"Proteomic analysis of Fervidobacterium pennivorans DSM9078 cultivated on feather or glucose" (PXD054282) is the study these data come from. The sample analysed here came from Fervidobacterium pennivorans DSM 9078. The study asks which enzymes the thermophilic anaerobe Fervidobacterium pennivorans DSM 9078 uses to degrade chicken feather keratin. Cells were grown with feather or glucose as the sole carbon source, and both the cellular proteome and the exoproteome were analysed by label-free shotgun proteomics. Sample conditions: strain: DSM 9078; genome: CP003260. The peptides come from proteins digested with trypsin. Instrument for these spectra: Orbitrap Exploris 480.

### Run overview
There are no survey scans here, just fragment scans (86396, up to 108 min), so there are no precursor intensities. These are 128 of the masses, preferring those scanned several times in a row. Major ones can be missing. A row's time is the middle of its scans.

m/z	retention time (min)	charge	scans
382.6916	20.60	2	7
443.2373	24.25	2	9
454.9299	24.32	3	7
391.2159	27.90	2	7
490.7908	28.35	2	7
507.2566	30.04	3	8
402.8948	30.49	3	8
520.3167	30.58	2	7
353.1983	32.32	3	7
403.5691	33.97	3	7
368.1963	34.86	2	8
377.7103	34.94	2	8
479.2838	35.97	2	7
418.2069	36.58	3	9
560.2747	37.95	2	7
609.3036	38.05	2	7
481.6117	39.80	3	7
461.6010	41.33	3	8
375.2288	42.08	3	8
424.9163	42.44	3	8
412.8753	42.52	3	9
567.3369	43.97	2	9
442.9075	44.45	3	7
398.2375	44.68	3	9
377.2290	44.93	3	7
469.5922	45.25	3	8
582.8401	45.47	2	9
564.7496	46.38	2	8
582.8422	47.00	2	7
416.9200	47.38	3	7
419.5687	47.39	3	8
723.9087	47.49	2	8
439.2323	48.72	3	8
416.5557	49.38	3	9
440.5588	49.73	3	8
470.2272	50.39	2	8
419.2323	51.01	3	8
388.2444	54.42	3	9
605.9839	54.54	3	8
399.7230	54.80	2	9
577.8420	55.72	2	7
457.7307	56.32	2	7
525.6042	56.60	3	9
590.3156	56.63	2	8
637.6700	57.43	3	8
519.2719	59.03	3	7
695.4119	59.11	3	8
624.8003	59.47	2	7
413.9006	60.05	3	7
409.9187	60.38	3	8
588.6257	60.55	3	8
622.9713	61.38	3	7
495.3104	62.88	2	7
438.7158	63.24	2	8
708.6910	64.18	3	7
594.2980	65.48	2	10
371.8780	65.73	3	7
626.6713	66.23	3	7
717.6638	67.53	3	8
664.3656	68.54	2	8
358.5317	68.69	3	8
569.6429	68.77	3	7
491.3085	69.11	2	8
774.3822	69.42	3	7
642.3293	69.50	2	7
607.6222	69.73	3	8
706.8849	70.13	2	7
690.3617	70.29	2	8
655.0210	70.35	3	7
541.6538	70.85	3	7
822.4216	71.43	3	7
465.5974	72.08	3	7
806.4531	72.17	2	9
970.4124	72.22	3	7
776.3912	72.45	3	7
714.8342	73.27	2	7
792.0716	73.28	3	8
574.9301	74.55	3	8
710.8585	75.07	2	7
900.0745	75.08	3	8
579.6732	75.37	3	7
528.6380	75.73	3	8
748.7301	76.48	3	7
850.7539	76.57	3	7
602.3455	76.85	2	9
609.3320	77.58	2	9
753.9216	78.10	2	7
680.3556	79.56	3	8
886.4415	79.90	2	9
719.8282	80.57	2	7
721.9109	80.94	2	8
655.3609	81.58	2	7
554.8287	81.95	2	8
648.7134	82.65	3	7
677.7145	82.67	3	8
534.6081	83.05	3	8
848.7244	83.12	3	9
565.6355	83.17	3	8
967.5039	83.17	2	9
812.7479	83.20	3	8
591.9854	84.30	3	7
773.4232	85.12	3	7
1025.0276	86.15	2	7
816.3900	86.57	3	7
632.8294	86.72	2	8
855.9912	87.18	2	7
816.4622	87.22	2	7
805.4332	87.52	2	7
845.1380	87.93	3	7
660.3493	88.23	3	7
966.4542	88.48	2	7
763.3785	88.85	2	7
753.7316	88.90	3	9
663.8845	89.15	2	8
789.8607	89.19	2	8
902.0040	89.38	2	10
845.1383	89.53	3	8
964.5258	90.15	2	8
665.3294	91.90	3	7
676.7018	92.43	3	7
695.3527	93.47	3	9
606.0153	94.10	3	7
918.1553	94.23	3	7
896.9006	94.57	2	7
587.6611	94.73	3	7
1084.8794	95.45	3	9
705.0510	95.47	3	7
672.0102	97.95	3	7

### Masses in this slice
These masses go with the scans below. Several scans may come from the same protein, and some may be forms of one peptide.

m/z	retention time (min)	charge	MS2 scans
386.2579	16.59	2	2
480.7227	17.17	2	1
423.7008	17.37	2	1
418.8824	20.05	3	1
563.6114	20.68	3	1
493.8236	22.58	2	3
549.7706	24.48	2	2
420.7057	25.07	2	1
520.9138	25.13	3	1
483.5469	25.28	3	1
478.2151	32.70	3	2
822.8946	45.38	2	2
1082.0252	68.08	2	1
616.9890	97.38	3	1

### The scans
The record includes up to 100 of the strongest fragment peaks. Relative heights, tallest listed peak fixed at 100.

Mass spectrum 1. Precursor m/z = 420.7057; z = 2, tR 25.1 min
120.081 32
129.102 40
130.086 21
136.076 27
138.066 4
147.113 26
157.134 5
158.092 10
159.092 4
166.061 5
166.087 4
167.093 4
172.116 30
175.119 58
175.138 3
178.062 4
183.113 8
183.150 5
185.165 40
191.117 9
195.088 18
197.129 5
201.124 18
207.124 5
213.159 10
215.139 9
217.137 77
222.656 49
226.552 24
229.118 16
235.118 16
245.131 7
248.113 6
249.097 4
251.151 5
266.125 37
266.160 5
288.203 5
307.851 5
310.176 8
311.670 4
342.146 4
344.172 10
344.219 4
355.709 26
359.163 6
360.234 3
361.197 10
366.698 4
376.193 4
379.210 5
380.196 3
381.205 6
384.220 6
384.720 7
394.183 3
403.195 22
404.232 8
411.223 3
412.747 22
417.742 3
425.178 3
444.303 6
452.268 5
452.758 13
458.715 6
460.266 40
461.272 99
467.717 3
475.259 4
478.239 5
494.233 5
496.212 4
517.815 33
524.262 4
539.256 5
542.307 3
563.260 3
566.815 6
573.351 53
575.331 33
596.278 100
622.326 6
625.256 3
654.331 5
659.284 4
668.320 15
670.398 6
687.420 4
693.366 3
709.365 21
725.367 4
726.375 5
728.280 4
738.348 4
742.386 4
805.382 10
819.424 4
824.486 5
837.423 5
Assigned peaks:
- y1 +R, 175.119
- y3 +NS, 376.193
- y4 +Y, 539.256
- y5 +G, 596.278
- y6 +I, 709.365
- b2 +MI, 245.131
- y1-NH3, 158.092
- y3-NH3, 359.163
- a2, 217.137
- Y immonium, 136.076
Interpretation: MIGYNSR - 98%
Source protein: PLP-dependent enzyme possibly involved in cell wall biogenesis (Ferpe_0596, H9UB33)

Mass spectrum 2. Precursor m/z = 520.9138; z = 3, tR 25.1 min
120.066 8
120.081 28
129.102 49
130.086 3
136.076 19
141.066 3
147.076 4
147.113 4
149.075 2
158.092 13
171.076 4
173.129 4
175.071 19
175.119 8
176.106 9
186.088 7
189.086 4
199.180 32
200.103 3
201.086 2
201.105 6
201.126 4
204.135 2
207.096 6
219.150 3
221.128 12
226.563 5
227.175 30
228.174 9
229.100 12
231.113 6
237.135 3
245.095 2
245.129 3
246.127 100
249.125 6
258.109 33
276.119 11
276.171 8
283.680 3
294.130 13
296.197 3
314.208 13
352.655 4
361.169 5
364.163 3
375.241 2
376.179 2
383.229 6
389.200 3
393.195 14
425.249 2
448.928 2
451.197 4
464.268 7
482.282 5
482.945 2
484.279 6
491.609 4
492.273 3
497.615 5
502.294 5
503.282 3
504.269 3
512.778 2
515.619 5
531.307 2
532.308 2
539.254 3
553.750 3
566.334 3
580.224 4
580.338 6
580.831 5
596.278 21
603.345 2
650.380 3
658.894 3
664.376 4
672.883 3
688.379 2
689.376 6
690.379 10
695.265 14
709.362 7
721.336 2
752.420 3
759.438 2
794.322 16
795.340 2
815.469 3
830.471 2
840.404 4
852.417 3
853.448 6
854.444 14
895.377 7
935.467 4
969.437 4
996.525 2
Relative to scan 1, this peptide measures about 720.32 Da heavier. Shared peaks include scan 1's y1, y4, y5 and y6.
Assigned peaks:
- y1 +R, 175.119
- y4 +YNS, 539.254
- y5 +G, 596.278
- y6 +I, 709.362
- y7 +M, 840.404
- y8 +E, 969.437
- y9^2 +H, 553.750
- b5, 721.336
- b5^2, 361.169
- y1-NH3, 158.092
- b5-NH3^2, 352.655
- Y immonium, 136.076
Interpretation: KYYHEMIGYNSR - 90%
Source protein: PLP-dependent enzyme possibly involved in cell wall biogenesis (Ferpe_0596, H9UB33)

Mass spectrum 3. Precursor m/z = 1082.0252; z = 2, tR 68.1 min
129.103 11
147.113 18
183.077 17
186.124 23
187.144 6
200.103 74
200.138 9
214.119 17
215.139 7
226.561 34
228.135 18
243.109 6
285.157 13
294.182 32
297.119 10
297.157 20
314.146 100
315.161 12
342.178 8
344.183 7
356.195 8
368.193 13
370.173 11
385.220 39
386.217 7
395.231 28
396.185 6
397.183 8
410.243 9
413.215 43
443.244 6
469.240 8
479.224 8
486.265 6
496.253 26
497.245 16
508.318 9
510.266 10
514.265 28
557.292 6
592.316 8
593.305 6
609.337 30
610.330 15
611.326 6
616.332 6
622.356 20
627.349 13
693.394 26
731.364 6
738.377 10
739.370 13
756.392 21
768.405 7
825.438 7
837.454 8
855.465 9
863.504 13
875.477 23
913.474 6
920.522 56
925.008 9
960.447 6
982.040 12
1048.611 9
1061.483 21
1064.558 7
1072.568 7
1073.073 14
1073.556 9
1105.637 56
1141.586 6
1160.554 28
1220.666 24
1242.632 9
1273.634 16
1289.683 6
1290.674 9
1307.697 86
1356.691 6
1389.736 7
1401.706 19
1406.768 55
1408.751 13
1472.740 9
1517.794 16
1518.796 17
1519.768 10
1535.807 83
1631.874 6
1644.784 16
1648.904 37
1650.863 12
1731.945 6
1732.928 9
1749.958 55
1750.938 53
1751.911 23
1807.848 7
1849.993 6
Assigned peaks:
- y5, 616.332
- y6 +D, 731.364
- y8 +ND, 960.447
- y9 +T, 1061.483
- y10 +V, 1160.554
- y11 +I, 1273.634
- y13 +GA, 1401.706
- y14 +A, 1472.740
- y16 +GD, 1644.784
- y17 +Y, 1807.848
- b2 +NL, 228.135
- b3 +G, 285.157
- b4 +A, 356.195
- a2, 200.138
Interpretation: NLGAYGDAGAIVTNDDQLAER - 90%
Source protein: PLP-dependent enzyme possibly involved in cell wall biogenesis (Ferpe_0596, H9UB33)

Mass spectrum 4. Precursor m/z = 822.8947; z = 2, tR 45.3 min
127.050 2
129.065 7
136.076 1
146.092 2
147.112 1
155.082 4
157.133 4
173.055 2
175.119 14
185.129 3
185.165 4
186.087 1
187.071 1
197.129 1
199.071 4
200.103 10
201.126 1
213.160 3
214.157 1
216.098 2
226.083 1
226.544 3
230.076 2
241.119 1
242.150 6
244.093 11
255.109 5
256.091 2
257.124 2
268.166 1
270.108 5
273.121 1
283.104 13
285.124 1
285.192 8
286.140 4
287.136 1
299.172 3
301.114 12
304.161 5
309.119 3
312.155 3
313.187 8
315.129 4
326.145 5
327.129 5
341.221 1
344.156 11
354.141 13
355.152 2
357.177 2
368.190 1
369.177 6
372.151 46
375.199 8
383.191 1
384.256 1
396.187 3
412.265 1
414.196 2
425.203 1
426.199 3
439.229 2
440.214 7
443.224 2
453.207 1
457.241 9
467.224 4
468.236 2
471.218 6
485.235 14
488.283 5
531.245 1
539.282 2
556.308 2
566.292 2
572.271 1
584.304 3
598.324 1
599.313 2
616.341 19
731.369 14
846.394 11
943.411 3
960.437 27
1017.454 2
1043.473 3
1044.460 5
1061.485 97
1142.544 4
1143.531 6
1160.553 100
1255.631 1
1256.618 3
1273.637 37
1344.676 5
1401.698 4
Compared with scan 3, the neutral mass is about 518.26 Da lighter. Recurring here: scan 3's y5, y6, y8, y9, y10, y11 and y13.
Assigned peaks:
- y1 +R, 175.119
- y2 +E, 304.161
- y3 +A, 375.199
- y4 +L, 488.283
- y5 +Q, 616.341
- y6 +D, 731.369
- y7 +D, 846.394
- y8 +N, 960.437
- y9 +T, 1061.485
- y9^2, 531.245
- y10 +V, 1160.553
- y11 +I, 1273.637
- y12 +A, 1344.676
- y13 +G, 1401.698
- b2 +GD, 173.055
- b3 +A, 244.093
- b4 +G, 301.114
- b5 +A, 372.151
- b6 +I, 485.235
- b7 +V, 584.304
- y2-NH3, 287.136
- y5-NH3, 599.313
- y8-NH3, 943.411
- y9-H2O, 1043.473
- y9-NH3, 1044.460
- y10-H2O, 1142.544
- y10-NH3, 1143.531
- y10-NH3^2, 572.271
- y11-H2O, 1255.631
- y11-NH3, 1256.618
- b3-H2O, 226.083
- b4-H2O, 283.104
- b5-H2O, 354.141
- b6-H2O, 467.224
- b7-H2O, 566.292
- a3, 216.098
- a4, 273.121
- a5, 344.156
- a6, 457.241
- a7, 556.308
- int. AG, 129.065
- int. AI-CO, 157.133
- int. AI, 185.129
- int. IV-CO, 185.165
- int. DA, 187.071
- int. AGA, 200.103
- int. IV, 213.160
- int. QL-CO, 214.157
- int. ND, 230.076
- int. QL, 242.150
- int. QLA, 313.187
- int. DAGA, 315.129
- int. DQL, 357.177
Interpretation: GDAGAIVTNDDQLAER - 99%
Source protein: PLP-dependent enzyme possibly involved in cell wall biogenesis (Ferpe_0596, H9UB33)

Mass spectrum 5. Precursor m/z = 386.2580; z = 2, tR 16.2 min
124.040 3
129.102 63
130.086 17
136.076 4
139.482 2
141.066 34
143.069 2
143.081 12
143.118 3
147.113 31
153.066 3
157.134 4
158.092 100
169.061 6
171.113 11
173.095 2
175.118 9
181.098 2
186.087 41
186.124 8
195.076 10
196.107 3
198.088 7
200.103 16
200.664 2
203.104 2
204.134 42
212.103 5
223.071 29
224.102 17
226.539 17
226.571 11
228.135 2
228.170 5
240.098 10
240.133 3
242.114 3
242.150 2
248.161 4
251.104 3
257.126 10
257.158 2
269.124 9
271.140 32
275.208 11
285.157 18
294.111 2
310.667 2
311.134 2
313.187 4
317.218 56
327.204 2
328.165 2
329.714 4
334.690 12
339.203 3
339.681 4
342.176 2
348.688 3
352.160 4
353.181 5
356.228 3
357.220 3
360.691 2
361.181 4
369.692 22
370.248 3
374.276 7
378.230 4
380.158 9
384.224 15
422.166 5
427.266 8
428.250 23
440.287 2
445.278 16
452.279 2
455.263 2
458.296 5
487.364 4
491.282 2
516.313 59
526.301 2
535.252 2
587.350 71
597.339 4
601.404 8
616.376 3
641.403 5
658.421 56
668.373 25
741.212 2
Assigned peaks:
- y1 +K, 147.113
- y2 +K, 275.208
- y3 +V, 374.276
- y4 +I, 487.364
- y5 +N, 601.404
- y6 +G, 658.421
- y6^2, 329.714
- b2 +IG, 171.113
- b3 +N, 285.157
- y1-H2O, 129.102
- y1-NH3, 130.086
- y6-NH3, 641.403
- a2, 143.118
- a3, 257.158
Interpretation: IGNIVKK - 99%
Source protein: PLP-dependent enzyme possibly involved in cell wall biogenesis (Ferpe_0596, H9UB33)
Probable co-eluting peptide: NAAAQLGK (2+, m/z 386.72): b2 186.087, y2 204.134, b3 257.126, y3 317.218, y4 445.278, y5 516.313, y6 587.350

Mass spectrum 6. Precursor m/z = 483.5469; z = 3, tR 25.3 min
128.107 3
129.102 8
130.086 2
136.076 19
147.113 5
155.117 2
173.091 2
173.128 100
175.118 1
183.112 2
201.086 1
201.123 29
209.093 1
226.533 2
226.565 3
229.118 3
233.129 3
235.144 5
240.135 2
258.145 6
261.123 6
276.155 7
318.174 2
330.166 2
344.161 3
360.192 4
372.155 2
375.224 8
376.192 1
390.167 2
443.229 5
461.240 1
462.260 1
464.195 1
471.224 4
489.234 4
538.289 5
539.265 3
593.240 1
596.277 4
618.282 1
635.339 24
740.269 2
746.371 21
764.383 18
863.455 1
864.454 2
Against scan 2, the neutral mass is about 112.10 Da lighter. Shared peaks include that scan's y1, y4 and y5.
Assigned peaks:
- y1 +R, 175.118
- y3 +NS, 376.192
- y4 +Y, 539.265
- y5 +G, 596.277
- b3 +YYH, 464.195
- b4 +E, 593.240
- b5 +M(+15.99), 740.269
- y4-H2O^2, 261.123
- Y immonium, 136.076
Interpretation: YYHEM(+15.99)IGYNSR - 90%
Source protein: PLP-dependent enzyme possibly involved in cell wall biogenesis (Ferpe_0596, H9UB33)
Probable co-eluting peptide: TVEPYVEK (2+, m/z 482.75): y1 147.113, b2 201.123, y2 276.155, b3 330.166, y3 375.224, y4 538.289, y5 635.339, y6 764.383, y7 863.455

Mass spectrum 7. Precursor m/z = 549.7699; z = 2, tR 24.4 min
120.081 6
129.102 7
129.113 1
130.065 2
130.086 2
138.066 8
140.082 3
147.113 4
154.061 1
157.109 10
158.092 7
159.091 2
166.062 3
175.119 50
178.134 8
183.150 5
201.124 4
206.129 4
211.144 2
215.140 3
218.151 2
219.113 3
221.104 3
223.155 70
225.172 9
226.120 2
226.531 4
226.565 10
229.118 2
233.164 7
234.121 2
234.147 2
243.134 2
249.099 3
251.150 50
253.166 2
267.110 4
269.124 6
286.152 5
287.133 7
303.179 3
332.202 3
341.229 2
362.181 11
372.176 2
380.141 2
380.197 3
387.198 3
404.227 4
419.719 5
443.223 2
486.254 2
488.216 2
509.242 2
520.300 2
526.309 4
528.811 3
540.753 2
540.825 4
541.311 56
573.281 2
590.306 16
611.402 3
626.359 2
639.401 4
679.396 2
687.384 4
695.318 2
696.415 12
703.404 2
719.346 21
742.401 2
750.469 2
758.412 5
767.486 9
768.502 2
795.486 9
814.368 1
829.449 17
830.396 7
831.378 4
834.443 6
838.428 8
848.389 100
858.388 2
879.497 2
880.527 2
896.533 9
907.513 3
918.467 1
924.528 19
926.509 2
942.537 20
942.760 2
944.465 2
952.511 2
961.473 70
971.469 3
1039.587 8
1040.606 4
Assigned peaks:
- y1 +R, 175.119
- y2 +Q, 303.179
- y3 +T, 404.227
- y4 +W, 590.306
- y5 +E, 719.346
- y6 +E, 848.389
- y7 +L, 961.473
- b2 +HL, 251.150
- b3 +E, 380.197
- b4 +E, 509.242
- b5 +W, 695.318
- y1-H2O, 157.109
- y1-NH3, 158.092
- y2-NH3, 286.152
- y3-NH3, 387.198
- y4-NH3, 573.281
- y6-NH3, 831.378
- y7-NH3, 944.465
- b3-H2O, 362.181
- a2, 223.155
- int. LE-CO, 215.140
- int. LE, 243.134
- int. LEE, 372.176
- R immonium, 129.113
- W immonium, 159.091
Interpretation: HLEEWTQR - 99%
Source protein: PLP-dependent enzyme possibly involved in cell wall biogenesis (Ferpe_0596, H9UB33)
Probable co-eluting peptide: RIAAGGIGVER (2+, m/z 549.82): b3 341.229, b6 526.309, y7 687.384, b8 696.415, y8 758.412, b9 795.486, y9 829.449, b10 924.528, y10 942.537

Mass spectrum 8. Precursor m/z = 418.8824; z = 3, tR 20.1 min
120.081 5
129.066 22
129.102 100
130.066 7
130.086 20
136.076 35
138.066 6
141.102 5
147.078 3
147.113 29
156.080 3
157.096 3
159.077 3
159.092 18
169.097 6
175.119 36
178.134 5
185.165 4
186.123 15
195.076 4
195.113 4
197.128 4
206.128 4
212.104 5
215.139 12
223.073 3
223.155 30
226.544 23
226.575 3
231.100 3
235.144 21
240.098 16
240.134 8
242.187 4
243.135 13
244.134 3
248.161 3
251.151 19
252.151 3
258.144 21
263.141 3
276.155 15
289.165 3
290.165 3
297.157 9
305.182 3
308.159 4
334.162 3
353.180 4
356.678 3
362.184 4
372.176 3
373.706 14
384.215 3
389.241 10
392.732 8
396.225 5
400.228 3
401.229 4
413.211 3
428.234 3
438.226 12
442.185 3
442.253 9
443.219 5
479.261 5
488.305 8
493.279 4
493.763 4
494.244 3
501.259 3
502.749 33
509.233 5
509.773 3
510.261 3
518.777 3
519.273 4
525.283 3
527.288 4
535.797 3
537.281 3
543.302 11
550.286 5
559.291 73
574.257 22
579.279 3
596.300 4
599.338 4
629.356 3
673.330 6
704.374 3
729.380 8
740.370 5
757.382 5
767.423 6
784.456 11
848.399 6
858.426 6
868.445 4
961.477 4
Relative to scan 7, the neutral mass is about 156.10 Da heavier. Shared peaks include that scan's b2, b4 and y1.
Assigned peaks:
- y1 +R, 175.119
- y5^2, 373.706
- y6^2 +E, 438.226
- y7^2 +E, 502.749
- y8^2 +L, 559.291
- b2 +HL, 251.151
- b4 +EE, 509.233
- y3-NH3, 442.253
- y4-NH3, 543.302
- y5-NH3, 729.380
- y6-NH3, 858.426
- y8-H2O^2, 550.286
- b3-H2O, 362.184
- a2, 223.155
- precursor-NH3^3, 413.211
- int. LEE, 372.176
- W immonium, 159.092
Interpretation: HLEEWTQRR - 99%
Source protein: PLP-dependent enzyme possibly involved in cell wall biogenesis (Ferpe_0596, H9UB33)

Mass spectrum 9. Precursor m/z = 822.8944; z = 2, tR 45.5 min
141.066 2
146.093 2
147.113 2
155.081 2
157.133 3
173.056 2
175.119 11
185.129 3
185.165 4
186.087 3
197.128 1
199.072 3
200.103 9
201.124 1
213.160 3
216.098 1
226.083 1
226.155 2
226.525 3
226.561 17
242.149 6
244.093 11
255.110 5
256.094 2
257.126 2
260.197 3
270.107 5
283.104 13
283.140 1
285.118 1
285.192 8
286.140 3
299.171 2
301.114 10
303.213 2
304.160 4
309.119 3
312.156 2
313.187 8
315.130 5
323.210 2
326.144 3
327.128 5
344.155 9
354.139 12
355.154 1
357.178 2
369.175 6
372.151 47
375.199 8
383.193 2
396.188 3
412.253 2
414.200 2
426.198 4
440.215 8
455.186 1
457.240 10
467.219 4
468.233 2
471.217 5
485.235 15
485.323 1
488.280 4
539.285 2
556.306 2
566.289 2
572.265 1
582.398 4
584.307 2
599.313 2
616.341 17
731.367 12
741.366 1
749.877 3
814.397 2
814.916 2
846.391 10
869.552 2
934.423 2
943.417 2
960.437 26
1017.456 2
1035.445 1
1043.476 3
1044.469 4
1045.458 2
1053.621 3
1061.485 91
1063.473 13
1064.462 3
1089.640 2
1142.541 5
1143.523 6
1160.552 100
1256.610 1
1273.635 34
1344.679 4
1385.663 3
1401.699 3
The same precursor as scan 4 and at about the same time. The peaks in common include that scan's y6, y7, y8, y9, y10, y11, y12 and y13.
Assigned peaks:
- y1 +R, 175.119
- y2 +E, 304.160
- y3 +A, 375.199
- y4 +L, 488.280
- y5 +Q, 616.341
- y6 +D, 731.367
- y7 +D, 846.391
- y8 +N, 960.437
- y9 +T, 1061.485
- y10 +V, 1160.552
- y11 +I, 1273.635
- y12 +A, 1344.679
- y13 +G, 1401.699
- b2 +GD, 173.056
- b3 +A, 244.093
- b4 +G, 301.114
- b5 +A, 372.151
- b6 +I, 485.235
- b7 +V, 584.307
- y5-NH3, 599.313
- y8-NH3, 943.417
- y9-H2O, 1043.476
- y9-NH3, 1044.469
- y10-H2O, 1142.541
- y10-NH3, 1143.523
- y10-NH3^2, 572.265
- y11-NH3, 1256.610
- b3-H2O, 226.083
- b4-H2O, 283.104
- b5-H2O, 354.139
- b7-H2O, 566.289
- a3, 216.098
- a5, 344.155
- a6, 457.240
- a7, 556.306
- int. AI-CO, 157.133
- int. AI, 185.129
- int. IV-CO, 185.165
- int. AGA, 200.103
- int. VT, 201.124
- int. IV, 213.160
- int. QL, 242.149
- int. QLA, 313.187
- int. DAGA, 315.130
- int. DQL, 357.178
Interpretation: GDAGAIVTNDDQLAER - 99%
Source protein: PLP-dependent enzyme possibly involved in cell wall biogenesis (Ferpe_0596, H9UB33)

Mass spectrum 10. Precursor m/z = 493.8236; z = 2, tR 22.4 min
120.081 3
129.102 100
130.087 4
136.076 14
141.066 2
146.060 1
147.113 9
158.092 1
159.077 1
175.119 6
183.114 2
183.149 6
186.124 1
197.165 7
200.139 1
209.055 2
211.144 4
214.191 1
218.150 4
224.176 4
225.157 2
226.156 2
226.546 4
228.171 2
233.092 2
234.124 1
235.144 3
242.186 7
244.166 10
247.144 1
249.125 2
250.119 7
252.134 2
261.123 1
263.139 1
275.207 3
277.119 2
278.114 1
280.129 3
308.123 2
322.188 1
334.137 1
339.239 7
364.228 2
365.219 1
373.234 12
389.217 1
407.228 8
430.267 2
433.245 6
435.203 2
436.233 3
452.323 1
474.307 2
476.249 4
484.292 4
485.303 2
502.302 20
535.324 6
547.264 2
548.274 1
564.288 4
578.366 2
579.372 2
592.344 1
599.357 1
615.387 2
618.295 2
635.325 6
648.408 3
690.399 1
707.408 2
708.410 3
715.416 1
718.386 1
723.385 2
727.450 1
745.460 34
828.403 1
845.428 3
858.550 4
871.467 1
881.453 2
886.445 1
Assigned peaks:
- y1 +K, 147.113
- y2 +P, 244.166
- y3 +Y, 407.228
- y4 +K, 535.324
- y5 +I, 648.408
- y6 +P, 745.460
- y6^2, 373.234
- y7 +L, 858.550
- b2 +KL, 242.186
- b3 +P, 339.239
- b4 +I, 452.323
- y1-H2O, 129.102
- y1-NH3, 130.087
- y2-H2O, 226.156
- y3-H2O, 389.217
- b2-H2O, 224.176
- b2-NH3, 225.157
- b4-NH3^2, 218.150
- a2, 214.191
- int. PIKY, 502.302
- int. PIKYP, 599.357
- Y immonium, 136.076
Interpretation: KLPIKYPK - 99%
Source protein: PLP-dependent enzyme possibly involved in cell wall biogenesis (Ferpe_0596, H9UB33)

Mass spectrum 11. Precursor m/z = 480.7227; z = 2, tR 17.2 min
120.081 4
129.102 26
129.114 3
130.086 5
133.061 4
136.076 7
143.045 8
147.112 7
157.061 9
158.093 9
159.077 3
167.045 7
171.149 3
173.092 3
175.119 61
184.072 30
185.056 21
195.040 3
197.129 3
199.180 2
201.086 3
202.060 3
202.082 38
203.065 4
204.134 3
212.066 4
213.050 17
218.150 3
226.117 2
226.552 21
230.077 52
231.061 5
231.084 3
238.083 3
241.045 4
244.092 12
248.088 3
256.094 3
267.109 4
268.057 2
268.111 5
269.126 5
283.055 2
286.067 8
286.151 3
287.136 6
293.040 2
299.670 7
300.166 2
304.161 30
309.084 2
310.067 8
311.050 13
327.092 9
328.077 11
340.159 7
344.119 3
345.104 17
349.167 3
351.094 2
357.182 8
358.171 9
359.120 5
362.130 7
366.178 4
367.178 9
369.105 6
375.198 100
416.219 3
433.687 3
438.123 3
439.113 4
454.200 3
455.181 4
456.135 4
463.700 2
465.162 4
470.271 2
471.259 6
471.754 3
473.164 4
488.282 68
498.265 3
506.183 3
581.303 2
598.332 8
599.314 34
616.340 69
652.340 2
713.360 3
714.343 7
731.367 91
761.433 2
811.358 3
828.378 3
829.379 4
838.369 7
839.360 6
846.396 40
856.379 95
Against scan 9, this peptide measures about 684.34 Da lighter. Recurring here: scan 9's y1, y2, y3, y4, y5, y6 and y7.
Assigned peaks:
- y1 +R, 175.119
- y2 +E, 304.161
- y3 +A, 375.198
- y4 +L, 488.282
- y5 +Q, 616.340
- y6 +D, 731.367
- y7 +D, 846.396
- b2 +ND, 230.077
- b3 +D, 345.104
- b4 +Q, 473.164
- y1-NH3, 158.093
- y2-H2O, 286.151
- y2-NH3, 287.136
- y3-NH3, 358.171
- y4-H2O, 470.271
- y4-NH3, 471.259
- y5-H2O, 598.332
- y5-NH3, 599.314
- y5-H2O^2, 299.670
- y6-H2O, 713.360
- y6-NH3, 714.343
- y7-H2O, 828.378
- b2-H2O, 212.066
- b2-NH3, 213.050
- b3-H2O, 327.092
- b3-NH3, 328.077
- b4-NH3, 456.135
- a2, 202.082
- int. AE-CO, 173.092
- int. AE, 201.086
- int. DD-CO, 203.065
- int. DD, 231.061
- int. DQ, 244.092
- int. DDQ, 359.120
- R immonium, 129.114
Interpretation: NDDQLAER - 99%
Source protein: PLP-dependent enzyme possibly involved in cell wall biogenesis (Ferpe_0596, H9UB33)

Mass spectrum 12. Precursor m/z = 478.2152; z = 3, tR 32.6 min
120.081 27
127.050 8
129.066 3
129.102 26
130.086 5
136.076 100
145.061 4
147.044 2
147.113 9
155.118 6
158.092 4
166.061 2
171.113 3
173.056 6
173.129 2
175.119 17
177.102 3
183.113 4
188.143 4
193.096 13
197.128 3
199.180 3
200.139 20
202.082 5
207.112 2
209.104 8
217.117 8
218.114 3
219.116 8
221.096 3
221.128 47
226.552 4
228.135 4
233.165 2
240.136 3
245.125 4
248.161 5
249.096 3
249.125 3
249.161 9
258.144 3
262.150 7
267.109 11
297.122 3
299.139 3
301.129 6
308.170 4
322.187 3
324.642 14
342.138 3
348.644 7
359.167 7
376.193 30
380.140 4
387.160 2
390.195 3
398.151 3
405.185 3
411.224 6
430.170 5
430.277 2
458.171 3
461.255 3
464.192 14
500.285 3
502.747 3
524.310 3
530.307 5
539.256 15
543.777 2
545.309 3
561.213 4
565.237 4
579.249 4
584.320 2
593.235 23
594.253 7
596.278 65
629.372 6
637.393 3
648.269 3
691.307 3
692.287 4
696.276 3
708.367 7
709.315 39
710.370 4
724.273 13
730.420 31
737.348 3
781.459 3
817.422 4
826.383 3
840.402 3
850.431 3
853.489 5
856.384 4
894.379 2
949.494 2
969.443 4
Relative to scan 6, the neutral mass is about 16.00 Da lighter. The peaks in common include scan 6's b3, b4, y1, y3, y4 and y5. Shifted by that mass: scan 6's b5 to 724.273.
Assigned peaks:
- y1 +R, 175.119
- y2 +S, 262.150
- y3 +N, 376.193
- y4 +Y, 539.256
- y5 +G, 596.278
- y7 +MI, 840.402
- y8 +E, 969.443
- b3 +YYH, 464.192
- b4 +E, 593.235
- b4^2, 297.122
- b5 +M, 724.273
- b7 +IG, 894.379
- y1-NH3, 158.092
- y2-NH3, 245.125
- y3-NH3, 359.167
- y5-NH3, 579.249
- a2, 299.139
- a4, 565.237
- a5, 696.276
- int. HEM-H2O, 380.140
- int. HEM, 398.151
- int. YHE, 430.170
- int. YHEM, 561.213
- Y immonium, 136.076
Interpretation: YYHEMIGYNSR - 99%
Source protein: PLP-dependent enzyme possibly involved in cell wall biogenesis (Ferpe_0596, H9UB33)

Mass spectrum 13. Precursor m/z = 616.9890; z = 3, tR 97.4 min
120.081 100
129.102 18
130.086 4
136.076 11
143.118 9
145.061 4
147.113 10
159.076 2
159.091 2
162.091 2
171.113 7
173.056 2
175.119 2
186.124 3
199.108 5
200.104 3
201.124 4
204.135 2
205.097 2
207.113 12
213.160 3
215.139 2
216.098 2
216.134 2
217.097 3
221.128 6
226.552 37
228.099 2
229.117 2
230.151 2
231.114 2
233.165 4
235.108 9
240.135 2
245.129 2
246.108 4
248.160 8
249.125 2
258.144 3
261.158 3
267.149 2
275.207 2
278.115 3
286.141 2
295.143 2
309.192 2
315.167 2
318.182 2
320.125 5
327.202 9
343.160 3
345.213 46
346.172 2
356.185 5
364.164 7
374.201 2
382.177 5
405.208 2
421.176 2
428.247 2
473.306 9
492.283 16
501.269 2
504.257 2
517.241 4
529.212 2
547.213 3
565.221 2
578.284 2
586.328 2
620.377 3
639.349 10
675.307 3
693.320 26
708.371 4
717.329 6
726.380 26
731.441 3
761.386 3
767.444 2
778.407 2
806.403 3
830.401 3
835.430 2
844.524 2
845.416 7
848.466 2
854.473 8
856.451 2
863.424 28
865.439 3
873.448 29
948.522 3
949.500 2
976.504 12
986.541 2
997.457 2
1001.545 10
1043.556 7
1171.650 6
Assigned peaks:
- y1 +K, 147.113
- y2 +T, 248.160
- y3 +P, 345.213
- y4 +F, 492.283
- y5 +F, 639.349
- y6 +S, 726.380
- y7 +F, 873.448
- y8 +I, 986.541
- y9 +G, 1043.556
- b2 +KS, 216.134
- b4 +GT, 374.201
- b7 +FGD, 693.320
- b8 +I, 806.403
- b9 +G, 863.424
- b10 +I, 976.504
- y1-H2O, 129.102
- y1-NH3, 130.086
- y2-H2O, 230.151
- y3-H2O, 327.202
- y6-H2O, 708.371
- b2-NH3, 199.108
- b7-H2O, 675.307
- b9-H2O, 845.416
- a8, 778.407
- a9, 835.430
- int. IG-CO, 143.118
- int. SG, 145.061
- int. GT, 159.076
- int. IG, 171.113
- int. GD, 173.056
- int. DI-CO, 201.124
- int. FG, 205.097
- int. FS-CO, 207.113
- int. FS-H2O, 217.097
- int. TF-CO, 221.128
- int. SGT-H2O, 228.099
- int. DI, 229.117
- int. TF-H2O, 231.114
- int. IF-CO, 233.165
- int. FS, 235.108
- int. FP, 245.129
- int. SGT, 246.108
- int. TF, 249.125
- int. IF, 261.158
- int. FF-CO, 267.149
- int. GDI, 286.141
- int. FF, 295.143
- int. GIF, 318.182
- int. FGD, 320.125
- int. GDIG, 343.160
- int. FSF-H2O, 364.164
- int. FSF, 382.177
- F immonium, 120.081
Interpretation: KSGTFGDIGIFSFFPTK - 99%
Source protein: PLP-dependent enzyme possibly involved in cell wall biogenesis (Ferpe_0596, H9UB33)

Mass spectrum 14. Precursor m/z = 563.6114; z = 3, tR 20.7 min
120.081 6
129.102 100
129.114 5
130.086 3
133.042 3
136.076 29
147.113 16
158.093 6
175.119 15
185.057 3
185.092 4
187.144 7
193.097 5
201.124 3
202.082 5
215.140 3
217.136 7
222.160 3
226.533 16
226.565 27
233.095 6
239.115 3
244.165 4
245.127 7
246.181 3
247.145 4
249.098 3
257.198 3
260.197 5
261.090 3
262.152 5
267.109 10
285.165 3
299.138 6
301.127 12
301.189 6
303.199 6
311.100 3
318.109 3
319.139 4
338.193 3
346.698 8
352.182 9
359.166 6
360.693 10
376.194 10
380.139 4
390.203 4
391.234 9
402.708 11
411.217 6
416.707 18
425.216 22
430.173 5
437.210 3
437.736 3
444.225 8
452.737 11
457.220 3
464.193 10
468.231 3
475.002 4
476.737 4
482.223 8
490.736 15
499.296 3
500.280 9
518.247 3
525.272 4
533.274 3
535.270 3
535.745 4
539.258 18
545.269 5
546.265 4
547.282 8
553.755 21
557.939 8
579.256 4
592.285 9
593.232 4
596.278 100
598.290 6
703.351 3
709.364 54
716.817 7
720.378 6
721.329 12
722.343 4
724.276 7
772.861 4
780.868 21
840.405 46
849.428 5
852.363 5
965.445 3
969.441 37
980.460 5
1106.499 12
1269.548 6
Compared with scan 2, this peptide measures about 128.09 Da heavier. The peaks in common include that scan's y1, y4, y5, y6, y7, y8 and y9^2. Moved by the same mass, divided by the ion's charge: scan 2's b5 to 849.428 (b6 here), b5^2 to 425.216 (b6^2 here).
Assigned peaks:
- y1 +R, 175.119
- y2 +S, 262.152
- y3 +N, 376.194
- y4 +Y, 539.258
- y5 +G, 596.278
- y6 +I, 709.364
- y7 +M, 840.405
- y8 +E, 969.441
- y9 +H, 1106.499
- y9^2, 553.755
- y11^2 +YY, 716.817
- y12^2 +K, 780.868
- b2 +KK, 257.198
- b2^2, 129.102
- b5 +YYH, 720.378
- b5^2, 360.693
- b6 +E, 849.428
- b6^2, 425.216
- b7 +M, 980.460
- b7^2, 490.736
- b8^2 +I, 547.282
- y1-NH3, 158.093
- y2-NH3, 245.127
- y3-NH3, 359.166
- y5-NH3, 579.256
- b5-NH3, 703.351
- b5-NH3^2, 352.182
- b6-NH3^2, 416.707
- b7-NH3^2, 482.223
- precursor-NH3^3, 557.939
- int. NS, 202.082
- int. EM-CO, 233.095
- int. HE-CO, 239.115
- int. HE-H2O, 249.098
- int. EM, 261.090
- int. HE, 267.109
- int. YH, 301.127
- int. YHE, 430.173
- int. YYH, 464.193
- int. KYYH, 592.285
- int. YYHE, 593.232
- R immonium, 129.114
- Y immonium, 136.076
Interpretation: KKYYHEMIGYNSR - 99%
Source protein: PLP-dependent enzyme possibly involved in cell wall biogenesis (Ferpe_0596, H9UB33)

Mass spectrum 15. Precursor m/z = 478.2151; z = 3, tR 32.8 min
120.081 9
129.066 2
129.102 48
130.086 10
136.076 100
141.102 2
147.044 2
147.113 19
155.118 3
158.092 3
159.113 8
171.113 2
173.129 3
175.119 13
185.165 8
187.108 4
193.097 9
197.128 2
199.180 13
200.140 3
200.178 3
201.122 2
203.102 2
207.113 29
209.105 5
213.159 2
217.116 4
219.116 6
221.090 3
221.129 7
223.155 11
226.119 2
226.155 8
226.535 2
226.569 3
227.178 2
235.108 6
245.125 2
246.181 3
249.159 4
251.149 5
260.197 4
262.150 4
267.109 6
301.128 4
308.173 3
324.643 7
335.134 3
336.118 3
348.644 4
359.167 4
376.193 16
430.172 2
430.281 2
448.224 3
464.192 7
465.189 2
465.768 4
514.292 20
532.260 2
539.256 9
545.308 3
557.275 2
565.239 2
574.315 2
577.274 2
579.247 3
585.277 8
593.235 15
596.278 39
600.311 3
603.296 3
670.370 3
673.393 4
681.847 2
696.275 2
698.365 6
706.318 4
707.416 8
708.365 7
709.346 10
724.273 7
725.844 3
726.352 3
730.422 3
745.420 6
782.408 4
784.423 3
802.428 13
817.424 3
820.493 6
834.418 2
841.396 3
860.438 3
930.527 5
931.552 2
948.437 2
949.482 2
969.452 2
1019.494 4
The same precursor as scan 12 and at about the same time. Recurring here: that scan's b4, b5, y1, y2, y3, y4, y5 and y8.
Assigned peaks:
- y1 +R, 175.119
- y2 +S, 262.150
- y3 +N, 376.193
- y4 +Y, 539.256
- y5 +G, 596.278
- y8 +EMI, 969.452
- b3 +YYH, 464.192
- b4 +E, 593.235
- b5 +M, 724.273
- y1-NH3, 158.092
- y2-NH3, 245.125
- y3-NH3, 359.167
- y5-NH3, 579.247
- a4, 565.239
- a5, 696.275
- int. GYN, 335.134
- int. YHE, 430.172
- Y immonium, 136.076
Interpretation: YYHEMIGYNSR - 99%
Source protein: PLP-dependent enzyme possibly involved in cell wall biogenesis (Ferpe_0596, H9UB33)

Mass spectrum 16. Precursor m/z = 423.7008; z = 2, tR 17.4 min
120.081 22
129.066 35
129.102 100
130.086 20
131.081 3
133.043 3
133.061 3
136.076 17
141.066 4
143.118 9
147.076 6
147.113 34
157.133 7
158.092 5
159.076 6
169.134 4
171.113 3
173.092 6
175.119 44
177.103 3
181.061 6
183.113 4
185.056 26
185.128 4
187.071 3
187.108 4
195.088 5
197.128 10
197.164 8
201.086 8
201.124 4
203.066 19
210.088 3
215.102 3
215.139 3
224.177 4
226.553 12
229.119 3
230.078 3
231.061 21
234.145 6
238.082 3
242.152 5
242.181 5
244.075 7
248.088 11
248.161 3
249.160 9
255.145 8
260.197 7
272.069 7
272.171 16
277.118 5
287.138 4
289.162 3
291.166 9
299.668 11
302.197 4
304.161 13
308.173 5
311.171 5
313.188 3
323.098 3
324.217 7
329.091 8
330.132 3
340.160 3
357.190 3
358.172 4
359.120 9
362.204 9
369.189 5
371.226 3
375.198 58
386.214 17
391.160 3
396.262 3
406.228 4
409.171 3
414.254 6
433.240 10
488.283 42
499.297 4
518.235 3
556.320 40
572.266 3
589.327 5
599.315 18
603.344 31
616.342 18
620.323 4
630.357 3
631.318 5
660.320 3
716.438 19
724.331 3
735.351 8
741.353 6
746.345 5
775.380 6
Relative to scan 11, this peptide measures about 114.04 Da lighter. Shared peaks include that scan's y1, y2, y3, y4 and y5. Shifted by that mass: scan 11's b3 to 231.061 (b2 here), b4 to 359.120 (b3 here).
Assigned peaks:
- y1 +R, 175.119
- y2 +E, 304.161
- y3 +A, 375.198
- y4 +L, 488.283
- y5 +Q, 616.342
- b2 +DD, 231.061
- b3 +Q, 359.120
- y1-NH3, 158.092
- y2-NH3, 287.138
- y3-H2O, 357.190
- y3-NH3, 358.172
- y5-NH3, 599.315
- y5-H2O^2, 299.668
- a2, 203.066
- int. QLA, 313.188
Interpretation: DDQLAER - 98%
Source protein: PLP-dependent enzyme possibly involved in cell wall biogenesis (Ferpe_0596, H9UB33)

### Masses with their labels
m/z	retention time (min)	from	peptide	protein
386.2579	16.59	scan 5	IGNIVKK	PLP-dependent enzyme possibly involved in cell wall biogenesis (H9UB33)
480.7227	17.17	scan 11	NDDQLAER	PLP-dependent enzyme possibly involved in cell wall biogenesis (H9UB33)
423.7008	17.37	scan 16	DDQLAER	PLP-dependent enzyme possibly involved in cell wall biogenesis (H9UB33)
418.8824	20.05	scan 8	HLEEWTQRR	PLP-dependent enzyme possibly involved in cell wall biogenesis (H9UB33)
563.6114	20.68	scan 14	KKYYHEMIGYNSR	PLP-dependent enzyme possibly involved in cell wall biogenesis (H9UB33)
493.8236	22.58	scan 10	KLPIKYPK	PLP-dependent enzyme possibly involved in cell wall biogenesis (H9UB33)
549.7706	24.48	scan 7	HLEEWTQR	PLP-dependent enzyme possibly involved in cell wall biogenesis (H9UB33)
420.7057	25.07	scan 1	MIGYNSR	PLP-dependent enzyme possibly involved in cell wall biogenesis (H9UB33)
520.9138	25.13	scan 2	KYYHEMIGYNSR	PLP-dependent enzyme possibly involved in cell wall biogenesis (H9UB33)
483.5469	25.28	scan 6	YYHEM(+15.99)IGYNSR	PLP-dependent enzyme possibly involved in cell wall biogenesis (H9UB33)
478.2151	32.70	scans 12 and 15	YYHEMIGYNSR	PLP-dependent enzyme possibly involved in cell wall biogenesis (H9UB33)
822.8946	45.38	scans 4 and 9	GDAGAIVTNDDQLAER	PLP-dependent enzyme possibly involved in cell wall biogenesis (H9UB33)
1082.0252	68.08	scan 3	NLGAYGDAGAIVTNDDQLAER	PLP-dependent enzyme possibly involved in cell wall biogenesis (H9UB33)
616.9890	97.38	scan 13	KSGTFGDIGIFSFFPTK	PLP-dependent enzyme possibly involved in cell wall biogenesis (H9UB33)

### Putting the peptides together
- Scans 1, 2, 3, 4, 5, 6, 7, 8, 9, 10, 11, 12, 13, 14, 15 and 16: 13 peptides of PLP-dependent enzyme possibly involved in cell wall biogenesis (Ferpe_0596, H9UB33). These scans cover residues 168-211, 222-234, 249-257 and 272-279 of its 376 residues.